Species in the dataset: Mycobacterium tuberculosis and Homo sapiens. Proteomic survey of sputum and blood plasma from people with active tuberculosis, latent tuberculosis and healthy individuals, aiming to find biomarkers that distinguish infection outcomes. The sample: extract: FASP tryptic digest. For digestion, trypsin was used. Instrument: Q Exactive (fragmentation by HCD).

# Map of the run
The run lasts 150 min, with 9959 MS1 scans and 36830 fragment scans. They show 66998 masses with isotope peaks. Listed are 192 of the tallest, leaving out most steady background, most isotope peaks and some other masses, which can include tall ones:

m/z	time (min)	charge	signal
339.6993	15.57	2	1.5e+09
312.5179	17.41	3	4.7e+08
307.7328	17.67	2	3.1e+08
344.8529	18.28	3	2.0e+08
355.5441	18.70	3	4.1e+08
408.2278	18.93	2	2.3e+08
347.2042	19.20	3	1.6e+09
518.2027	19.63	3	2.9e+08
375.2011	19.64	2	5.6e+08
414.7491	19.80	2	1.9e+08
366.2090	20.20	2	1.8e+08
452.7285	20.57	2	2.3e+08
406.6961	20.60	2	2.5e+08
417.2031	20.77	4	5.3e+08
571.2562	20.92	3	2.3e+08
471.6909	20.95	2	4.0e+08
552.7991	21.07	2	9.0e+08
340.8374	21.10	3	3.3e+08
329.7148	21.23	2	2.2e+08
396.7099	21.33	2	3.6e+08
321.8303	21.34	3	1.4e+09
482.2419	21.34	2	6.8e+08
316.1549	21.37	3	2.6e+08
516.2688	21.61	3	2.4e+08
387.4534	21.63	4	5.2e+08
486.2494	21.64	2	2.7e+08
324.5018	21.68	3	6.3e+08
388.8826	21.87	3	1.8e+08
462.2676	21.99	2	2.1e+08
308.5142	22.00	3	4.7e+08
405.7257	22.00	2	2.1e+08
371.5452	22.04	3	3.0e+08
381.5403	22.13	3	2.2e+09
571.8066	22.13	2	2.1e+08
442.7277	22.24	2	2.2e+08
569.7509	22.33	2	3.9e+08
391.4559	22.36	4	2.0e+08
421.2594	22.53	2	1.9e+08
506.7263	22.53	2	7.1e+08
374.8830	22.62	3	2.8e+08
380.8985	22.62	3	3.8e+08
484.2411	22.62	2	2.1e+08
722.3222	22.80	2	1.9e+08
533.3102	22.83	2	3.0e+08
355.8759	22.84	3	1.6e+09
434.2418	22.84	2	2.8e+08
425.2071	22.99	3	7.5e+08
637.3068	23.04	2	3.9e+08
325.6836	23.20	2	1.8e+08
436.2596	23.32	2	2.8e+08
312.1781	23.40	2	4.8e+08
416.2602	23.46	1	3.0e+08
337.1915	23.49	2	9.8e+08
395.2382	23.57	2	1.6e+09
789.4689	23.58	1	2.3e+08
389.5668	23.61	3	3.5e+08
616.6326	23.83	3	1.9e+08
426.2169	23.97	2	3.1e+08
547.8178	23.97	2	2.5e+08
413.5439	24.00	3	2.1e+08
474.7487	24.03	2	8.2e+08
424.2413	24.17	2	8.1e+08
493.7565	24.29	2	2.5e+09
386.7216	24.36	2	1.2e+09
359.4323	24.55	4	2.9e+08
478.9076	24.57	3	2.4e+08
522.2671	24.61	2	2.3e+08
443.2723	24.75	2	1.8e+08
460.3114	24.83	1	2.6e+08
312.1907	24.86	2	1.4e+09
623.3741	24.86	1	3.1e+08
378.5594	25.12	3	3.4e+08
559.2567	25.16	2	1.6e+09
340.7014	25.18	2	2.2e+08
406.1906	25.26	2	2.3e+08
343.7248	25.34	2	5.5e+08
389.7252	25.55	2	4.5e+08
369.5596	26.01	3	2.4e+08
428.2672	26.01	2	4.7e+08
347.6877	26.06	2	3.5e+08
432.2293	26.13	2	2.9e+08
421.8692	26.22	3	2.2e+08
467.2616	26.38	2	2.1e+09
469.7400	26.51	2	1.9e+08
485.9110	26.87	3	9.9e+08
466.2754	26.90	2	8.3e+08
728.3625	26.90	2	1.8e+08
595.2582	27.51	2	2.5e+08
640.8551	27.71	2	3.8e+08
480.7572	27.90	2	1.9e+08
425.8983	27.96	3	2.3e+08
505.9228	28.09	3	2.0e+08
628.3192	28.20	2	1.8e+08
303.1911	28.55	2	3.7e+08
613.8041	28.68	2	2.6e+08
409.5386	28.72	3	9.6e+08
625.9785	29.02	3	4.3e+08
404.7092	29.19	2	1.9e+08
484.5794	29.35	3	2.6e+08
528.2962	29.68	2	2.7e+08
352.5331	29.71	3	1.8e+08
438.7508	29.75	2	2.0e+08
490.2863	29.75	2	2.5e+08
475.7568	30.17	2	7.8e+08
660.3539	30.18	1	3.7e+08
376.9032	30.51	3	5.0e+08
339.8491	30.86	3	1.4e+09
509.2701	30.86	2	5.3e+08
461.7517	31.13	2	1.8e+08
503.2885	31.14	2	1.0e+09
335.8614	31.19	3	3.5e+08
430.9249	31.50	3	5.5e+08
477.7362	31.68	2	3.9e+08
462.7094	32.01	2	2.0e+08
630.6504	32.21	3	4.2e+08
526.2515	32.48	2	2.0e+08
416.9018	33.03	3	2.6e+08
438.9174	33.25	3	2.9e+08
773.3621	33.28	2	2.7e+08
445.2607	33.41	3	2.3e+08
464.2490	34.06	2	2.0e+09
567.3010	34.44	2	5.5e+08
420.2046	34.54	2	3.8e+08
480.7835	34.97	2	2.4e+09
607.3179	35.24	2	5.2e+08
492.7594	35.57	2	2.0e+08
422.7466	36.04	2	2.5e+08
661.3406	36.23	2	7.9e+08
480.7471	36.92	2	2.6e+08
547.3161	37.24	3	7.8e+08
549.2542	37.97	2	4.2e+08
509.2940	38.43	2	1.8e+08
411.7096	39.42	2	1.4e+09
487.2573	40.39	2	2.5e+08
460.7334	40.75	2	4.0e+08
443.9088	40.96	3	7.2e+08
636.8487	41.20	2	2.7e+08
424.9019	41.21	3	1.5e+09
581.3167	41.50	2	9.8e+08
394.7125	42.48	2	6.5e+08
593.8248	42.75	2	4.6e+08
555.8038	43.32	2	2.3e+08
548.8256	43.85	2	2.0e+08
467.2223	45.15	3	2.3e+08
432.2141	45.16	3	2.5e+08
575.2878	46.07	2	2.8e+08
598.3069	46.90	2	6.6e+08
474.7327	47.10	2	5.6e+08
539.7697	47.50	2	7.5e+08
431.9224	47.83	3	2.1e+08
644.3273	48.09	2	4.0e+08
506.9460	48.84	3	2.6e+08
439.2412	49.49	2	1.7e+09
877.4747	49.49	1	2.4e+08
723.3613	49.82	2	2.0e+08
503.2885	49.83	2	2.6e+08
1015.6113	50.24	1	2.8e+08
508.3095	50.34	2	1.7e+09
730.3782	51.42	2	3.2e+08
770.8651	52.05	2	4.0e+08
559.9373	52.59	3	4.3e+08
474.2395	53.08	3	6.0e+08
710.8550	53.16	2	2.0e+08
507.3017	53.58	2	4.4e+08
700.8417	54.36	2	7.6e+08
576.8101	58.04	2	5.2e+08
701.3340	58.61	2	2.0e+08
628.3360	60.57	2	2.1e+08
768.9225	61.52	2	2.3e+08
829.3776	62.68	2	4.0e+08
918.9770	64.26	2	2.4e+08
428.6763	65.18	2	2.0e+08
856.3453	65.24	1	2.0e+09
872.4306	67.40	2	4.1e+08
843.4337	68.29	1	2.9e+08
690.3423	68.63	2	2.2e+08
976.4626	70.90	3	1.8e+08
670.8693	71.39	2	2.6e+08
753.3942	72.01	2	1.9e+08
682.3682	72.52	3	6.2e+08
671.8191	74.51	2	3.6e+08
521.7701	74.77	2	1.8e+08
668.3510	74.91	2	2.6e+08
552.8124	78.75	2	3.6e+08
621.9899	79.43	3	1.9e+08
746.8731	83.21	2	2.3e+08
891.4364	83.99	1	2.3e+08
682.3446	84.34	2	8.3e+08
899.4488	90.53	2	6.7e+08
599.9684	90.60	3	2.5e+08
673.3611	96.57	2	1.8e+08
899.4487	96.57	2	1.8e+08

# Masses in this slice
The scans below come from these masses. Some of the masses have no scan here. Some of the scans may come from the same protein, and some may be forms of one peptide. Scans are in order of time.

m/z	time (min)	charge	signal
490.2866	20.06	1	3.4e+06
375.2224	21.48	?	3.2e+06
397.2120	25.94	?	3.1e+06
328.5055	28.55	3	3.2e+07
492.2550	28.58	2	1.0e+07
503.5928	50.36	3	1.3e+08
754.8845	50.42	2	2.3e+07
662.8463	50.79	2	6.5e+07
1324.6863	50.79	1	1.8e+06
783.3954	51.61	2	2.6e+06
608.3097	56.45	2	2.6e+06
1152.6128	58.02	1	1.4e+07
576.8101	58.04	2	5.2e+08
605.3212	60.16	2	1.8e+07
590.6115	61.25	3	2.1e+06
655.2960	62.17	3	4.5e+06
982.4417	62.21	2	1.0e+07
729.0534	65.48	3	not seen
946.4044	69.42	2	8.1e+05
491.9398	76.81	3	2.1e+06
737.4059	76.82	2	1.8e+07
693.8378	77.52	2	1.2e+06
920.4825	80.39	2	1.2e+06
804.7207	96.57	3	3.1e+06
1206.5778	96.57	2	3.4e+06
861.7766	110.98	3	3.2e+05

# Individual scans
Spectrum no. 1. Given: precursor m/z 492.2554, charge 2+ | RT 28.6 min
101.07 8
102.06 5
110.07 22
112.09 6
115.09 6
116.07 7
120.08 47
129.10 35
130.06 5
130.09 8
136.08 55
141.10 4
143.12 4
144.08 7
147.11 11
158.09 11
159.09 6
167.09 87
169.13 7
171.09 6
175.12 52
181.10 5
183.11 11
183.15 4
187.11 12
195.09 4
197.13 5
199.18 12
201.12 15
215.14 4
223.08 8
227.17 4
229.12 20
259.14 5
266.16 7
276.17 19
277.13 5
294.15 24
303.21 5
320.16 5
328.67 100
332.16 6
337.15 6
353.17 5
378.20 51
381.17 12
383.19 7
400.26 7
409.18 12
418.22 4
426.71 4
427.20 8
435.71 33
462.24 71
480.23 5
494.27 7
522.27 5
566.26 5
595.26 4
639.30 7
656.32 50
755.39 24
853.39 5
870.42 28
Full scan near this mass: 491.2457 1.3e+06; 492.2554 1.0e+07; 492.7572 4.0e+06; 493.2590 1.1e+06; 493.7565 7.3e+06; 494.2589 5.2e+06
Plausible peptides:
* IDVH[+57.0215]WTR, probability 90%
Protein: Zinc-alpha-2-glycoprotein (AZGP1, P25311)
Ions assigned:
| m/z | ion |
|---|---|
| 175.12 | y1 |
| 276.17 | y2 |
| 462.24 | y3 |
| 656.32 | y4 |
| 328.67 | y4²⁺ |
| 755.39 | y5 |
| 378.20 | y5²⁺ |
| 870.42 | y6 |
| 435.71 | y6²⁺ |
| 229.12 | b2 |
| 522.27 | b4 |
| 158.09 | y1-NH3 |
| 259.14 | y2-NH3 |
| 639.30 | y4-NH3 |
| 320.16 | y4-NH3²⁺ |
| 853.39 | y6-NH3 |
| 426.71 | y6-H2O²⁺ |
| 427.20 | y6-NH3²⁺ |
| 201.12 | a2 |
| 494.27 | a4 |
| 266.16 | VH[+57.0215]-CO internal |
| 294.15 | VH[+57.0215] internal |
| 353.17 | H[+57.0215]W-CO internal |
| 381.17 | H[+57.0215]W internal |
| 409.18 | DVH[+57.0215] internal |
| 480.23 | VH[+57.0215]W internal |
| 595.26 | DVH[+57.0215]W internal |
| 110.07 | H immonium |
| 112.09 | R-NH3 immonium |
| 159.09 | W immonium |

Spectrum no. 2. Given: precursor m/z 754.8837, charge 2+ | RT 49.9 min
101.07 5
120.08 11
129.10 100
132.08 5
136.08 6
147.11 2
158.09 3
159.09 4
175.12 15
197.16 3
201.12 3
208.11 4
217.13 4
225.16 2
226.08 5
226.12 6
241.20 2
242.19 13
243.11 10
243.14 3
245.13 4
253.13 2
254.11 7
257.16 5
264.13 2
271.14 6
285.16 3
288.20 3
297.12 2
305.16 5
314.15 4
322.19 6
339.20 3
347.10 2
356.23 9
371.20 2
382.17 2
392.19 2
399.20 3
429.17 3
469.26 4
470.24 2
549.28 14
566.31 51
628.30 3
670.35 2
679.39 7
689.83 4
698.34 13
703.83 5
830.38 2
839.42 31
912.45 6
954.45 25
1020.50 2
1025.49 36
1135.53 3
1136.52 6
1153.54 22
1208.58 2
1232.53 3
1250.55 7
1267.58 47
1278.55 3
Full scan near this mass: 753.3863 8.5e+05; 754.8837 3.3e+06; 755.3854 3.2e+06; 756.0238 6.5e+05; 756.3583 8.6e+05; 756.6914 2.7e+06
Plausible peptides:
* IKNQADC[+57.0215]IPFFR, probability 99%
Protein: Myeloperoxidase (MPO, P05164)
Ions assigned:
| m/z | ion |
|---|---|
| 175.12 | y1 |
| 322.19 | y2 |
| 469.26 | y3 |
| 566.31 | y4 |
| 679.39 | y5 |
| 839.42 | y6 |
| 954.45 | y7 |
| 1025.49 | y8 |
| 1153.54 | y9 |
| 1267.58 | y10 |
| 698.34 | y11²⁺ |
| 242.19 | b2 |
| 356.23 | b3 |
| 670.35 | b6 |
| 830.38 | b7 |
| 158.09 | y1-NH3 |
| 305.16 | y2-NH3 |
| 549.28 | y4-NH3 |
| 1135.53 | y9-H2O |
| 1136.52 | y9-NH3 |
| 1250.55 | y10-NH3 |
| 689.83 | y11-NH3²⁺ |
| 225.16 | b2-NH3 |
| 339.20 | b3-NH3 |
| 217.13 | PF-CO internal |
| 243.11 | NQ internal |
| 243.14 | KN internal |
| 245.13 | PF internal |
| 314.15 | NQA internal |
| 347.10 | ADC[+57.0215] internal |
| 371.20 | KNQ internal |
| 392.19 | PFF internal |
| 429.17 | NQAD internal |
| 101.07 | Q immonium |
| 120.08 | F immonium |

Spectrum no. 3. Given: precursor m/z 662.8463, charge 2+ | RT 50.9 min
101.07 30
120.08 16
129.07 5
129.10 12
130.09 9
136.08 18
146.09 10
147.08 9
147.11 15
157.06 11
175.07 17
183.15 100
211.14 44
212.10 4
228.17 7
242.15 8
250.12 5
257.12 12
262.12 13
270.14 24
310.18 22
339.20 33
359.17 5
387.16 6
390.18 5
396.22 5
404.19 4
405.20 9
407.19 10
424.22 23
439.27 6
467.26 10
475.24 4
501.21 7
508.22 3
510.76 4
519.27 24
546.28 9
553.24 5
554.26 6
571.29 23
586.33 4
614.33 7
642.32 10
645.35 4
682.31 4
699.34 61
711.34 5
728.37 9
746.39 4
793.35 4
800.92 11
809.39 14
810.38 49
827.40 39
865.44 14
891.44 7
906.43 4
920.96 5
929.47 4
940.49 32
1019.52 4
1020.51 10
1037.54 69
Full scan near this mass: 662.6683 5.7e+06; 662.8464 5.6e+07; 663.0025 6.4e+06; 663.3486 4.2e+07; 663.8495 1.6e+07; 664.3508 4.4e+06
Plausible peptides:
* SSIPLQGAFNYK, probability 99%
Protein: Prolactin-inducible protein (PIP, P12273)
Ions assigned:
| m/z | ion |
|---|---|
| 147.11 | y1 |
| 310.18 | y2 |
| 424.22 | y3 |
| 571.29 | y4 |
| 642.32 | y5 |
| 699.34 | y6 |
| 827.40 | y7 |
| 940.49 | y8 |
| 1037.54 | y9 |
| 519.27 | y9²⁺ |
| 175.07 | b2 |
| 129.10 | y1-H2O |
| 130.09 | y1-NH3 |
| 407.19 | y3-NH3 |
| 554.26 | y4-NH3 |
| 682.31 | y6-NH3 |
| 810.38 | y7-NH3 |
| 1020.51 | y9-NH3 |
| 510.76 | y9-NH3²⁺ |
| 157.06 | b2-H2O |
| 270.14 | b3-H2O |
| 147.08 | a2 |
| 129.07 | GA internal |
| 183.15 | IP-CO internal |
| 211.14 | IP internal |
| 242.15 | LQ internal |
| 257.12 | QGA internal |
| 262.12 | FN internal |
| 339.20 | PLQ internal |
| 390.18 | GAFN internal |
| 396.22 | PLQG internal |
| 404.19 | QGAF internal |
| 467.26 | PLQGA internal |
| 614.33 | PLQGAF internal |
| 101.07 | Q immonium |
| 120.08 | F immonium |
| 136.08 | Y immonium |

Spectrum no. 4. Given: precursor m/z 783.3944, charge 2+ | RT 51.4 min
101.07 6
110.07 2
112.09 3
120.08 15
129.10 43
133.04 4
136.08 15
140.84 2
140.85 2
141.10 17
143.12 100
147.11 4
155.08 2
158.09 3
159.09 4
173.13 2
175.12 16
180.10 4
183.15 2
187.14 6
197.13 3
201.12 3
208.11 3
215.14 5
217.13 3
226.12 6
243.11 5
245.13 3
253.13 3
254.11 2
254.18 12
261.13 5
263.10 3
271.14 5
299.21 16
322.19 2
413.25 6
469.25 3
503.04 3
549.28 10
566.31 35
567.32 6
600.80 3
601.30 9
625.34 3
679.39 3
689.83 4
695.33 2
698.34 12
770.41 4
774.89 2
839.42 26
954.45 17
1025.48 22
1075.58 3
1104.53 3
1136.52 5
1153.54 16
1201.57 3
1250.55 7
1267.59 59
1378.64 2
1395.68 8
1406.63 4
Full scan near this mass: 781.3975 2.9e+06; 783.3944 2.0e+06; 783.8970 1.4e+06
Relative to scan 2, the neutral mass is about 57.02 Da heavier. Recurring here: scan 2's y4, y5, y6, y7, y8, y9, y10 and y11²⁺. Shifted by that mass: that scan's b2 to 299.21, b3 to 413.25.
Plausible peptides:
* [+57.0215]-IKNQADC[+57.0215]IPFFR, probability 85%
Protein: Myeloperoxidase (MPO, P05164)
Ions assigned:
| m/z | ion |
|---|---|
| 175.12 | y1 |
| 322.19 | y2 |
| 469.25 | y3 |
| 566.31 | y4 |
| 679.39 | y5 |
| 839.42 | y6 |
| 954.45 | y7 |
| 1025.48 | y8 |
| 1153.54 | y9 |
| 1267.59 | y10 |
| 1395.68 | y11 |
| 698.34 | y11²⁺ |
| 299.21 | b2 |
| 413.25 | b3 |
| 158.09 | y1-NH3 |
| 1136.52 | y9-NH3 |
| 1250.55 | y10-NH3 |
| 689.83 | y11-NH3²⁺ |
| 143.12 | a1 |
| 774.89 | precursor-NH3²⁺ |
| 217.13 | PF-CO internal |
| 243.11 | NQ internal |
| 245.13 | PF internal |
| 101.07 | Q immonium |
| 112.09 | R-NH3 immonium |
| 120.08 | F immonium |
| 133.04 | C(cam) immonium |

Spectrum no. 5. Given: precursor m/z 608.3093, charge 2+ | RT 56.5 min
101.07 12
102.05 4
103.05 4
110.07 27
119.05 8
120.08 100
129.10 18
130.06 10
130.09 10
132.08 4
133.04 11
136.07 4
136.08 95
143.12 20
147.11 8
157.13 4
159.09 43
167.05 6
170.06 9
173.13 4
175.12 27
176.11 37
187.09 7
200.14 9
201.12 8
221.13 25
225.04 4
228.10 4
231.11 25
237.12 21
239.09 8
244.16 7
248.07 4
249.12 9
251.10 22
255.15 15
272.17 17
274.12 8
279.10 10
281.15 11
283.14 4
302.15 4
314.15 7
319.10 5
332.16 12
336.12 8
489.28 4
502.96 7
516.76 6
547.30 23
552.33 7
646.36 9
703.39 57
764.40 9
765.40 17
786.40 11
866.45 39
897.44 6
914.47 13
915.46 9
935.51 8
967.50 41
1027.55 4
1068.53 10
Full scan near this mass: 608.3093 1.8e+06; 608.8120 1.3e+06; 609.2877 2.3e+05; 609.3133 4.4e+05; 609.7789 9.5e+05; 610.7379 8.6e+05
Plausible peptides: no confident match

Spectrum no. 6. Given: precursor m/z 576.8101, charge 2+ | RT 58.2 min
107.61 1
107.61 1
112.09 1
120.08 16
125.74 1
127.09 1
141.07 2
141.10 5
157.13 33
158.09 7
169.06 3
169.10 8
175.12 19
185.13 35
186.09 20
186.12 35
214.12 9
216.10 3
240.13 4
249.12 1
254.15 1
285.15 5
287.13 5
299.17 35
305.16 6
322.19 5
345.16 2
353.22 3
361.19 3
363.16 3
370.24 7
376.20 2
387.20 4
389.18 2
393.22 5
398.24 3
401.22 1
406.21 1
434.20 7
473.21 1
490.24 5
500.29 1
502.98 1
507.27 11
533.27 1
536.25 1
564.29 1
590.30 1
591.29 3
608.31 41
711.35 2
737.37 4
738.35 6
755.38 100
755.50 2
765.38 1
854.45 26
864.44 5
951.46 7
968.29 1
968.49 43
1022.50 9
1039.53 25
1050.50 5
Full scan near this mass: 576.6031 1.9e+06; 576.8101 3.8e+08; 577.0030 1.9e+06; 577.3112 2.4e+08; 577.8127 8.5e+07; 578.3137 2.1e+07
Plausible peptides:
* IANVFTNAFR, probability 99%
Protein: Myeloperoxidase (MPO, P05164)
Ions assigned:
| m/z | ion |
|---|---|
| 175.12 | y1 |
| 322.19 | y2 |
| 393.22 | y3 |
| 507.27 | y4 |
| 608.31 | y5 |
| 755.38 | y6 |
| 854.45 | y7 |
| 968.49 | y8 |
| 1039.53 | y9 |
| 185.13 | b2 |
| 299.17 | b3 |
| 398.24 | b4 |
| 158.09 | y1-NH3 |
| 305.16 | y2-NH3 |
| 376.20 | y3-NH3 |
| 490.24 | y4-NH3 |
| 590.30 | y5-H2O |
| 591.29 | y5-NH3 |
| 737.37 | y6-H2O |
| 738.35 | y6-NH3 |
| 951.46 | y8-NH3 |
| 1022.50 | y9-NH3 |
| 157.13 | a2 |
| 370.24 | a4 |
| 186.09 | AN internal |
| 186.12 | NV-CO internal |
| 214.12 | NV internal |
| 216.10 | TN internal |
| 249.12 | FT internal |
| 285.15 | ANV internal |
| 287.13 | TNA internal |
| 345.16 | FTN-H2O internal |
| 361.19 | NVF internal |
| 363.16 | FTN internal |
| 434.20 | FTNA internal |
| 112.09 | R-NH3 immonium |
| 120.08 | F immonium |

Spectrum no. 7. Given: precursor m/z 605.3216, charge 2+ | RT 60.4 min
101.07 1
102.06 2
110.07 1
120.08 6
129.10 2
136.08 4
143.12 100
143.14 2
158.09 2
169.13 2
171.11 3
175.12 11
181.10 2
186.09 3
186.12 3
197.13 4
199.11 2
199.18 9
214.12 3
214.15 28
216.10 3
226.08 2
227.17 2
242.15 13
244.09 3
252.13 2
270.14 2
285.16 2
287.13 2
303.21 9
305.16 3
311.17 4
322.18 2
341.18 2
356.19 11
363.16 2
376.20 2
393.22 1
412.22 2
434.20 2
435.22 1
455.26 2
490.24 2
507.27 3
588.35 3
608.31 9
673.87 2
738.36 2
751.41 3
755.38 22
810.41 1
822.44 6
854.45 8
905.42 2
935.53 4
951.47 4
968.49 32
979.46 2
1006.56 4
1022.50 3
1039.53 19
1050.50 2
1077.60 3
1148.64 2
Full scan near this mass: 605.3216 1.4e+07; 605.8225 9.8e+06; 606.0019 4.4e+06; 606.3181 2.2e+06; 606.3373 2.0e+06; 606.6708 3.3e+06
Against scan 6, this peptide measures about 57.02 Da heavier. The peaks in common include scan 6's y2, y3, y4, y5, y6, y7, y8 and y9. Shifted by that mass: that scan's b2 to 242.15, b3 to 356.19, b4 to 455.26.
Plausible peptides:
* [+57.0215]-IANVFTNAFR, probability 85%
Protein: Myeloperoxidase (MPO, P05164)
Ions assigned:
| m/z | ion |
|---|---|
| 175.12 | y1 |
| 322.18 | y2 |
| 393.22 | y3 |
| 507.27 | y4 |
| 608.31 | y5 |
| 755.38 | y6 |
| 854.45 | y7 |
| 968.49 | y8 |
| 1039.53 | y9 |
| 171.11 | b1 |
| 242.15 | b2 |
| 356.19 | b3 |
| 455.26 | b4 |
| 158.09 | y1-NH3 |
| 305.16 | y2-NH3 |
| 376.20 | y3-NH3 |
| 490.24 | y4-NH3 |
| 738.36 | y6-NH3 |
| 951.47 | y8-NH3 |
| 1022.50 | y9-NH3 |
| 143.12 | a1 |
| 214.15 | a2 |
| 186.09 | AN internal |
| 216.10 | TN internal |
| 285.16 | ANV internal |
| 287.13 | TNA internal |
| 363.16 | FTN internal |
| 434.20 | FTNA internal |
| 120.08 | F immonium |

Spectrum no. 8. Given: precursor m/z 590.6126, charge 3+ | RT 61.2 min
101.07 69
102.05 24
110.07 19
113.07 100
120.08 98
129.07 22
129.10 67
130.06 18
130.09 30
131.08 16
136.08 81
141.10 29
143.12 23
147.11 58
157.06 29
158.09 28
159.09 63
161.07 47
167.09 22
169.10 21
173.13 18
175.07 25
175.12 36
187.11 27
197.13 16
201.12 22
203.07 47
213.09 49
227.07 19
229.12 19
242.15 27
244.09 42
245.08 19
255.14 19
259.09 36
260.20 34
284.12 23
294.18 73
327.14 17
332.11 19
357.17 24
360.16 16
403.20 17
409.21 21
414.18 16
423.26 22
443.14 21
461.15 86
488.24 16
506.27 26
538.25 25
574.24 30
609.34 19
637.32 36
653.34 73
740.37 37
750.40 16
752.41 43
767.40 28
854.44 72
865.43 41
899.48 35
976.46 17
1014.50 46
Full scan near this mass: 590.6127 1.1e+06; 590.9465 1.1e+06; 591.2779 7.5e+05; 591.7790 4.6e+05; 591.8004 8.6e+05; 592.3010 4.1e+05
Plausible peptides:
* SDEEIQDVSGTWYLK, probability 99%
Protein: Lipocalin-1 (LCN1, P31025) (or a close relative)
Ions assigned:
| m/z | ion |
|---|---|
| 147.11 | y1 |
| 260.20 | y2 |
| 423.26 | y3 |
| 609.34 | y4 |
| 767.40 | y6 |
| 854.44 | y7 |
| 203.07 | b2 |
| 332.11 | b3 |
| 461.15 | b4 |
| 574.24 | b5 |
| 129.10 | y1-H2O |
| 130.09 | y1-NH3 |
| 443.14 | b4-H2O |
| 175.07 | a2 |
| 357.17 | IQD internal |
| 101.07 | Q immonium |
| 102.05 | E immonium |
| 136.08 | Y immonium |
| 159.09 | W immonium |

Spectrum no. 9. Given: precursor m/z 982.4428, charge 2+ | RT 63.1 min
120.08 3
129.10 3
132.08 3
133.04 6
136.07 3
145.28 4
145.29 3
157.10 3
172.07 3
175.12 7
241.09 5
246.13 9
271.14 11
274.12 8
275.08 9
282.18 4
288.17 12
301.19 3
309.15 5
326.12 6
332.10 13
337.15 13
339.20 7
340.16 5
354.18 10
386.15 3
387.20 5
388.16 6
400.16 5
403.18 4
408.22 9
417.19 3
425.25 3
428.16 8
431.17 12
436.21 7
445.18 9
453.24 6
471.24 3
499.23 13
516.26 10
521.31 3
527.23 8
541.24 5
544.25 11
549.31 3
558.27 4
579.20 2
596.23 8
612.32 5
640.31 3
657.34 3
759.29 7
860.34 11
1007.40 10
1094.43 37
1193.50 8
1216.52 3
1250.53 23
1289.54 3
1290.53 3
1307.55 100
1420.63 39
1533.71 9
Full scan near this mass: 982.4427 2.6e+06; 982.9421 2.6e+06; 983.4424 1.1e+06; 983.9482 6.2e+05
Plausible peptides:
* VGNC[+57.0215]LIGGVSFTYC[+57.0215]C[+57.0215]TR, probability 99%
Protein: Defensin alpha 4 (DEFA4, P12838)
Ions assigned:
| m/z | ion |
|---|---|
| 175.12 | y1 |
| 596.23 | y4 |
| 759.29 | y5 |
| 860.34 | y6 |
| 1007.40 | y7 |
| 1094.43 | y8 |
| 1193.50 | y9 |
| 1250.53 | y10 |
| 1307.55 | y11 |
| 1420.63 | y12 |
| 1533.71 | y13 |
| 157.10 | b2 |
| 271.14 | b3 |
| 431.17 | b4 |
| 544.25 | b5 |
| 657.34 | b6 |
| 579.20 | y4-NH3 |
| 1289.54 | y11-H2O |
| 1290.53 | y11-NH3 |
| 527.23 | b5-NH3 |
| 640.31 | b6-NH3 |
| 129.10 | a2 |
| 403.18 | a4 |
| 516.26 | a5 |
| 172.07 | GN internal |
| 246.13 | C[+57.0215]L-CO internal |
| 274.12 | C[+57.0215]L internal |
| 275.08 | NC[+57.0215] internal |
| 332.10 | GNC[+57.0215] internal |
| 387.20 | C[+57.0215]LI internal |
| 388.16 | NC[+57.0215]L internal |
| 445.18 | GNC[+57.0215]L internal |
| 120.08 | F immonium |
| 133.04 | C(cam) immonium |
| 136.07 | Y immonium |

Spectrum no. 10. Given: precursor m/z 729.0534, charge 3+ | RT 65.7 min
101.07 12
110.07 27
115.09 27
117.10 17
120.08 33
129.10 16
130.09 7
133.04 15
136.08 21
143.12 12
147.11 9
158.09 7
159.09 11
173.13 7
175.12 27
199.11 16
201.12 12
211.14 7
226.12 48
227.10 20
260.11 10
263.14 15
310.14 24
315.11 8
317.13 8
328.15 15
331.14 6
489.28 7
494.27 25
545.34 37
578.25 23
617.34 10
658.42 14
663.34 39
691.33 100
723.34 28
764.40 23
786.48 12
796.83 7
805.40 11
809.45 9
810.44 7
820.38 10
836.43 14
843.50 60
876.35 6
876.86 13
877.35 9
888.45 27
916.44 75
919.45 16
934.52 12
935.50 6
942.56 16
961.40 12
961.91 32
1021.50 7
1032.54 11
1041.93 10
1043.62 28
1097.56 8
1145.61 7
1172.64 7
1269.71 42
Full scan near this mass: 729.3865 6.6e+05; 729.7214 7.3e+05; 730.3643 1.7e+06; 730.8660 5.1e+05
Plausible peptides:
* [+57.0215]-RFC[+57.0215]GLPQPETVGQLGTVLR, probability 75%
Protein: Myeloperoxidase (MPO, P05164), if the peptide is right
Ions assigned:
| m/z | ion |
|---|---|
| 175.12 | y1 |
| 545.34 | y5 |
| 658.42 | y6 |
| 786.48 | y7 |
| 843.50 | y8 |
| 942.56 | y9 |
| 1043.62 | y10 |
| 1269.71 | y12 |
| 578.25 | b4 |
| 691.33 | b5 |
| 916.44 | b7 |
| 158.09 | y1-NH3 |
| 663.34 | a5 |
| 888.45 | a7 |
| 310.14 | PET-H2O internal |
| 328.15 | PET internal |
| 331.14 | C[+57.0215]GL internal |
| 101.07 | Q immonium |
| 120.08 | F immonium |
| 133.04 | C(cam) immonium |

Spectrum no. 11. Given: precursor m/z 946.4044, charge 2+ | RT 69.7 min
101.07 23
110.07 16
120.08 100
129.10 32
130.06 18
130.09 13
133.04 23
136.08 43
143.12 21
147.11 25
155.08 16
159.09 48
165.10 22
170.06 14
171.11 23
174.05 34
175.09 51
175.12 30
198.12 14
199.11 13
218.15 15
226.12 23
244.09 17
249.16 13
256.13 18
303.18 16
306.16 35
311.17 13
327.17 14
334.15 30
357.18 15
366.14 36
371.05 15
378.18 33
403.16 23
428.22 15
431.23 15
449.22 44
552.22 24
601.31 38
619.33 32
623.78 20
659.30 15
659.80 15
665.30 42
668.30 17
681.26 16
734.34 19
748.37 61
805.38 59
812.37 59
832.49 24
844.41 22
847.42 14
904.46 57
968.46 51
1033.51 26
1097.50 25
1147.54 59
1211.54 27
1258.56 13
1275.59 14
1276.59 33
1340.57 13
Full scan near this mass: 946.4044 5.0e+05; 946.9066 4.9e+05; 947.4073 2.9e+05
Plausible peptides:
* FW[+31.9898]WENEGVFSM[+15.9949]QQR, probability 75%
* FWW[+31.9898]ENEGVFSM[+15.9949]QQR, probability 15%
The doubt is over which residue is modified.
Protein: Myeloperoxidase (MPO, P05164)
Ions assigned under the best match:
| m/z | ion |
|---|---|
| 175.12 | y1 |
| 303.18 | y2 |
| 431.23 | y3 |
| 665.30 | y5 |
| 812.37 | y6 |
| 968.46 | y8 |
| 1097.50 | y9 |
| 1211.54 | y10 |
| 1340.57 | y11 |
| 366.14 | b2 |
| 552.22 | b3 |
| 681.26 | b4 |
| 601.31 | y5-CH4SO |
| 748.37 | y6-CH4SO |
| 904.46 | y8-CH4SO |
| 1147.54 | y10-CH4SO |
| 1276.59 | y11-CH4SO |
| 101.07 | Q immonium |
| 120.08 | F immonium |
| 159.09 | W immonium |

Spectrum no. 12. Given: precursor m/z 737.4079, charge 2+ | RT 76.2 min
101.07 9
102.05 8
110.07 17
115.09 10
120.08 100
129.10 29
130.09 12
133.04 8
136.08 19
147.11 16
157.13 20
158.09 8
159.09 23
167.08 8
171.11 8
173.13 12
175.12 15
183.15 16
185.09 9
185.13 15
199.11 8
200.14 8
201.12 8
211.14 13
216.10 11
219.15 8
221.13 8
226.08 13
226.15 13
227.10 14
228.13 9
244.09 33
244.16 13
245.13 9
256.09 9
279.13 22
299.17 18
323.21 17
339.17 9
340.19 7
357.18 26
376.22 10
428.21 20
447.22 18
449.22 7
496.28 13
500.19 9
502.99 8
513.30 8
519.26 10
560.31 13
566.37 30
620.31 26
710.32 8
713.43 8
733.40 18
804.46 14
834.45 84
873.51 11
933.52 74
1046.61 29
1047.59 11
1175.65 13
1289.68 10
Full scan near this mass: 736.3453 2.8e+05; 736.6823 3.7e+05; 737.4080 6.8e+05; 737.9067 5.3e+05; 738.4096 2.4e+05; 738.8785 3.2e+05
Plausible peptides:
* ALNELVTLTC[+57.0215]LAR, probability 99%
Protein: Immunoglobulin alpha-2 heavy chain (P0DOX2) (or a close relative)
Ions assigned:
| m/z | ion |
|---|---|
| 175.12 | y1 |
| 519.26 | y4 |
| 620.31 | y5 |
| 733.40 | y6 |
| 834.45 | y7 |
| 933.52 | y8 |
| 1046.61 | y9 |
| 1175.65 | y10 |
| 1289.68 | y11 |
| 185.13 | b2 |
| 299.17 | b3 |
| 428.21 | b4 |
| 158.09 | y1-NH3 |
| 157.13 | a2 |
| 339.17 | LNE-H2O internal |
| 357.18 | LNE internal |
| 102.05 | E immonium |
| 133.04 | C(cam) immonium |

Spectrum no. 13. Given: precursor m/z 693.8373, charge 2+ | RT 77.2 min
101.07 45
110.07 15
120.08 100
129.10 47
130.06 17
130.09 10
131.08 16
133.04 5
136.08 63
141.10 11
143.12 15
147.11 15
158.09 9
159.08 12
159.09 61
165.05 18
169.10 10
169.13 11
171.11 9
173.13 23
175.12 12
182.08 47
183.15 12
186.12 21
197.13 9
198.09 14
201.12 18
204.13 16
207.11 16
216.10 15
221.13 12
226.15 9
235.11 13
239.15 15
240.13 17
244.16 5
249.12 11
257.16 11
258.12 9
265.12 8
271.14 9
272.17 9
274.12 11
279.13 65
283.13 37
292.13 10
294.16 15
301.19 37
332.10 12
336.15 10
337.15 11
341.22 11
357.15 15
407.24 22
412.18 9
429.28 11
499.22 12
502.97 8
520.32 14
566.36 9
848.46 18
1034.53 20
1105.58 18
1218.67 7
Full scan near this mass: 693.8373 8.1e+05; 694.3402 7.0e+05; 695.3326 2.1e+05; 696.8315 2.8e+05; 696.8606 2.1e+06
Relative to scan 9, this peptide measures about 577.21 Da lighter. Shared peaks include scan 9's b3. Shifted by that mass: that scan's y5 to 182.08 (y1 here), y6 to 283.13 (y2 here).
Plausible peptides:
* VGNC[+57.0215]LIGGVSFTY, probability 60%
Protein: Defensin alpha 4 (DEFA4, P12838), if the peptide is right
Ions assigned:
| m/z | ion |
|---|---|
| 182.08 | y1 |
| 283.13 | y2 |
| 271.14 | b3 |
| 265.12 | y2-H2O |
| 412.18 | y3-H2O |
| 499.22 | y4-H2O |
| 129.10 | a2 |
| 332.10 | GNC[+57.0215] internal |
| 336.15 | SFT internal |
| 341.22 | LIGG internal |
| 120.08 | F immonium |
| 133.04 | C(cam) immonium |
| 136.08 | Y immonium |

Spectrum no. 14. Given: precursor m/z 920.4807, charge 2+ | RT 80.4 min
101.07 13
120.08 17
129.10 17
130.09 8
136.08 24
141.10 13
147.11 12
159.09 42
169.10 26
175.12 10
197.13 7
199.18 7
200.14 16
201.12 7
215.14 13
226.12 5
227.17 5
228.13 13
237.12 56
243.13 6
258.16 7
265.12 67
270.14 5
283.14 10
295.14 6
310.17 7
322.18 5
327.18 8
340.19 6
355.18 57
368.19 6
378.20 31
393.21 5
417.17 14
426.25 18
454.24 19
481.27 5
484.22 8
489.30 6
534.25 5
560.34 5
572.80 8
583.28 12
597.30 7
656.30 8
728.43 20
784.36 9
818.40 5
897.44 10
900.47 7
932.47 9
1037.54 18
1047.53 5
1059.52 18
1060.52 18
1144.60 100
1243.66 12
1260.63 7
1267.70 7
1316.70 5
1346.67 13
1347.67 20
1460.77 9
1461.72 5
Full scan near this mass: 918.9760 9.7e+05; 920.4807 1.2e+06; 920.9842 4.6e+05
Plausible peptides:
* EIPAWVPFD[+57.0215]PAAQITK, probability 90%
Protein: Zinc-alpha-2-glycoprotein (AZGP1, P25311)
Ions assigned:
| m/z | ion |
|---|---|
| 147.11 | y1 |
| 489.30 | y4 |
| 560.34 | y5 |
| 728.43 | y7 |
| 900.47 | y8 |
| 1047.53 | y9 |
| 1144.60 | y10 |
| 572.80 | y10²⁺ |
| 1243.66 | y11 |
| 243.13 | b2 |
| 340.19 | b3 |
| 597.30 | b5 |
| 129.10 | y1-H2O |
| 130.09 | y1-NH3 |
| 322.18 | b3-H2O |
| 393.21 | b4-H2O |
| 1461.72 | b13-H2O |
| 215.14 | a2 |
| 355.18 | PAW internal |
| 368.19 | PAAQ internal |
| 417.17 | PFD[+57.0215] internal |
| 454.24 | PAWV internal |
| 481.27 | PAAQI internal |
| 656.30 | PFD[+57.0215]PAA internal |
| 101.07 | Q immonium |
| 120.08 | F immonium |
| 159.09 | W immonium |

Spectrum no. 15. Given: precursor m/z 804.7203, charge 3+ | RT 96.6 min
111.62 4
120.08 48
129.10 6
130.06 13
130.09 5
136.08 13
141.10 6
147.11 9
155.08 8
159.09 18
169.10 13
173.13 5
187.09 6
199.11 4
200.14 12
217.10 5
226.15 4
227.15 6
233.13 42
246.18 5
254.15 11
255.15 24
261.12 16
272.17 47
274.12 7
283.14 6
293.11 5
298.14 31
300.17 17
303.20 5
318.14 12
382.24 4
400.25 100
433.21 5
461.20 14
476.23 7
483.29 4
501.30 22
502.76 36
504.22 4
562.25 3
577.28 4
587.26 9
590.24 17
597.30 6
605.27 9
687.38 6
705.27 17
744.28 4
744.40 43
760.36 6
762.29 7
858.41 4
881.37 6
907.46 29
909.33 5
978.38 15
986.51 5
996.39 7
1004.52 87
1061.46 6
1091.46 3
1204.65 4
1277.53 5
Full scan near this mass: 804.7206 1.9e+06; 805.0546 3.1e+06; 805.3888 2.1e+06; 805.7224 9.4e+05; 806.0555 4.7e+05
Plausible peptides:
* WLPAEYEDGFSLPYGWTPGVK, probability 99%
Protein: Myeloperoxidase (MPO, P05164)
Ions assigned:
| m/z | ion |
|---|---|
| 147.11 | y1 |
| 246.18 | y2 |
| 303.20 | y3 |
| 400.25 | y4 |
| 501.30 | y5 |
| 687.38 | y6 |
| 744.40 | y7 |
| 907.46 | y8 |
| 1004.52 | y9 |
| 502.76 | y9²⁺ |
| 300.17 | b2 |
| 597.30 | b5 |
| 760.36 | b6 |
| 1061.46 | b9 |
| 129.10 | y1-H2O |
| 130.09 | y1-NH3 |
| 382.24 | y4-H2O |
| 483.29 | y5-H2O |
| 986.51 | y9-H2O |
| 1277.53 | b11-H2O |
| 272.17 | a2 |
| 141.10 | PA-CO internal |
| 155.08 | PG internal |
| 169.10 | PA internal |
| 199.11 | TP internal |
| 233.13 | PY-CO internal |
| 254.15 | PGV internal |
| 261.12 | PY internal |
| 293.11 | EY internal |
| 298.14 | PAE internal |
| 318.14 | PYG internal |
| 461.20 | PAEY internal |
| 590.24 | PAEYE internal |
| 605.27 | PYGWT internal |
| 705.27 | PAEYED internal |
| 120.08 | F immonium |
| 136.08 | Y immonium |
| 159.09 | W immonium |

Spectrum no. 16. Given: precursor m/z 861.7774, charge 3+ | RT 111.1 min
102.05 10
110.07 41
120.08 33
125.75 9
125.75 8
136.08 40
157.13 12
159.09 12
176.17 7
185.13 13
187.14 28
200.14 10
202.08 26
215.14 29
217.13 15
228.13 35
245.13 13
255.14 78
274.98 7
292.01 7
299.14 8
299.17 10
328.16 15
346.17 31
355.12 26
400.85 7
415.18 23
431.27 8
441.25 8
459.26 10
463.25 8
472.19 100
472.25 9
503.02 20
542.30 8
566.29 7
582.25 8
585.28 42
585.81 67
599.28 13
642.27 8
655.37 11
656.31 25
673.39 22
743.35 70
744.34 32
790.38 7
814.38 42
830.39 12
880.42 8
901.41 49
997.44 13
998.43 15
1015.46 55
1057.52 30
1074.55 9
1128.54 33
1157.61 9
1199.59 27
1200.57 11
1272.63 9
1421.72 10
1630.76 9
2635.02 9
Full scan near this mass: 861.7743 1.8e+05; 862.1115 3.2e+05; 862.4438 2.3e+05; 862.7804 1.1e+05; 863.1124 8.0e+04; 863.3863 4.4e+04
Plausible peptides:
* LTPFTIQENLNLALNSASAIGC[+57.0215]HV, probability 99%
Protein: Plastin-2 (LCP1, P13796)
Ions assigned:
| m/z | ion |
|---|---|
| 255.14 | y2 |
| 415.18 | y3 |
| 472.19 | y4 |
| 585.28 | y5 |
| 656.31 | y6 |
| 743.35 | y7 |
| 814.38 | y8 |
| 901.41 | y9 |
| 1015.46 | y10 |
| 1128.54 | y11 |
| 1199.59 | y12 |
| 215.14 | b2 |
| 459.26 | b4 |
| 673.39 | b6 |
| 1157.61 | b10 |
| 997.44 | y10-H2O |
| 998.43 | y10-NH3 |
| 441.25 | b4-H2O |
| 542.30 | b5-H2O |
| 655.37 | b6-H2O |
| 187.14 | a2 |
| 157.13 | LA-CO internal |
| 185.13 | LA internal |
| 200.14 | NL-CO internal |
| 202.08 | NS internal |
| 217.13 | PF-CO internal |
| 228.13 | NL internal |
| 245.13 | PF internal |
| 299.17 | NLA internal |
| 328.16 | TPF-H2O internal |
| 346.17 | TPF internal |
| 355.12 | GC[+57.0215]H internal |
| 102.05 | E immonium |
| 110.07 | H immonium |
| 120.08 | F immonium |

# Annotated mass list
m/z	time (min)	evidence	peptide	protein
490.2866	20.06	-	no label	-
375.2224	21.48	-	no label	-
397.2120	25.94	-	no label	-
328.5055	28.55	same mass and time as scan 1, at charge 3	IDVH[+57.0215]WTR	AZGP1
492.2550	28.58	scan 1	IDVH[+57.0215]WTR	AZGP1
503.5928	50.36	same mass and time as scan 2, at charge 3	IKNQADC[+57.0215]IPFFR	MPO
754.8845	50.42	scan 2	IKNQADC[+57.0215]IPFFR	MPO
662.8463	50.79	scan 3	SSIPLQGAFNYK	PIP
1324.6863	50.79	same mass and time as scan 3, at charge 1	SSIPLQGAFNYK	PIP
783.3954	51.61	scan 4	[+57.0215]-IKNQADC[+57.0215]IPFFR	MPO
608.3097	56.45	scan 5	no label	-
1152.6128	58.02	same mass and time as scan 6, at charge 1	IANVFTNAFR	MPO
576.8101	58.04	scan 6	IANVFTNAFR	MPO
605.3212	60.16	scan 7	[+57.0215]-IANVFTNAFR	MPO
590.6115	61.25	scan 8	SDEEIQDVSGTWYLK	LCN1 (or a close relative)
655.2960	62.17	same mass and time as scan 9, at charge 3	VGNC[+57.0215]LIGGVSFTYC[+57.0215]C[+57.0215]TR	DEFA4
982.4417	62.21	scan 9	VGNC[+57.0215]LIGGVSFTYC[+57.0215]C[+57.0215]TR	DEFA4
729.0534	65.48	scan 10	[+57.0215]-RFC[+57.0215]GLPQPETVGQLGTVLR (uncertain)	MPO, if the peptide is right
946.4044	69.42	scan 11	FW[+31.9898]WENEGVFSM[+15.9949]QQR (site uncertain)	MPO
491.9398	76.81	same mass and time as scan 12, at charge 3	ALNELVTLTC[+57.0215]LAR	Immunoglobulin alpha-2 heavy chain (P0DOX2) (or a close relative)
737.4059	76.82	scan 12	ALNELVTLTC[+57.0215]LAR	Immunoglobulin alpha-2 heavy chain (P0DOX2) (or a close relative)
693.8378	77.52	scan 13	VGNC[+57.0215]LIGGVSFTY (uncertain)	DEFA4, if the peptide is right
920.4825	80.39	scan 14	EIPAWVPFD[+57.0215]PAAQITK	AZGP1
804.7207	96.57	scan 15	WLPAEYEDGFSLPYGWTPGVK	MPO
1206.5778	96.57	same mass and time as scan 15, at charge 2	WLPAEYEDGFSLPYGWTPGVK	MPO
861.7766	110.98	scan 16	LTPFTIQENLNLALNSASAIGC[+57.0215]HV	LCP1

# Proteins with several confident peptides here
- Scans 1 and 14: 2 peptides of Zinc-alpha-2-glycoprotein (AZGP1, P25311). These scans cover residues 150-165 and 235-241 of its 298 residues.
- Scans 2, 4, 6, 7, 11 and 15: 4 peptides of Myeloperoxidase (MPO, P05164). These scans cover residues 198-218, 303-314, 490-499 and 678-691 of its 745 residues. Scan 10 may belong here too.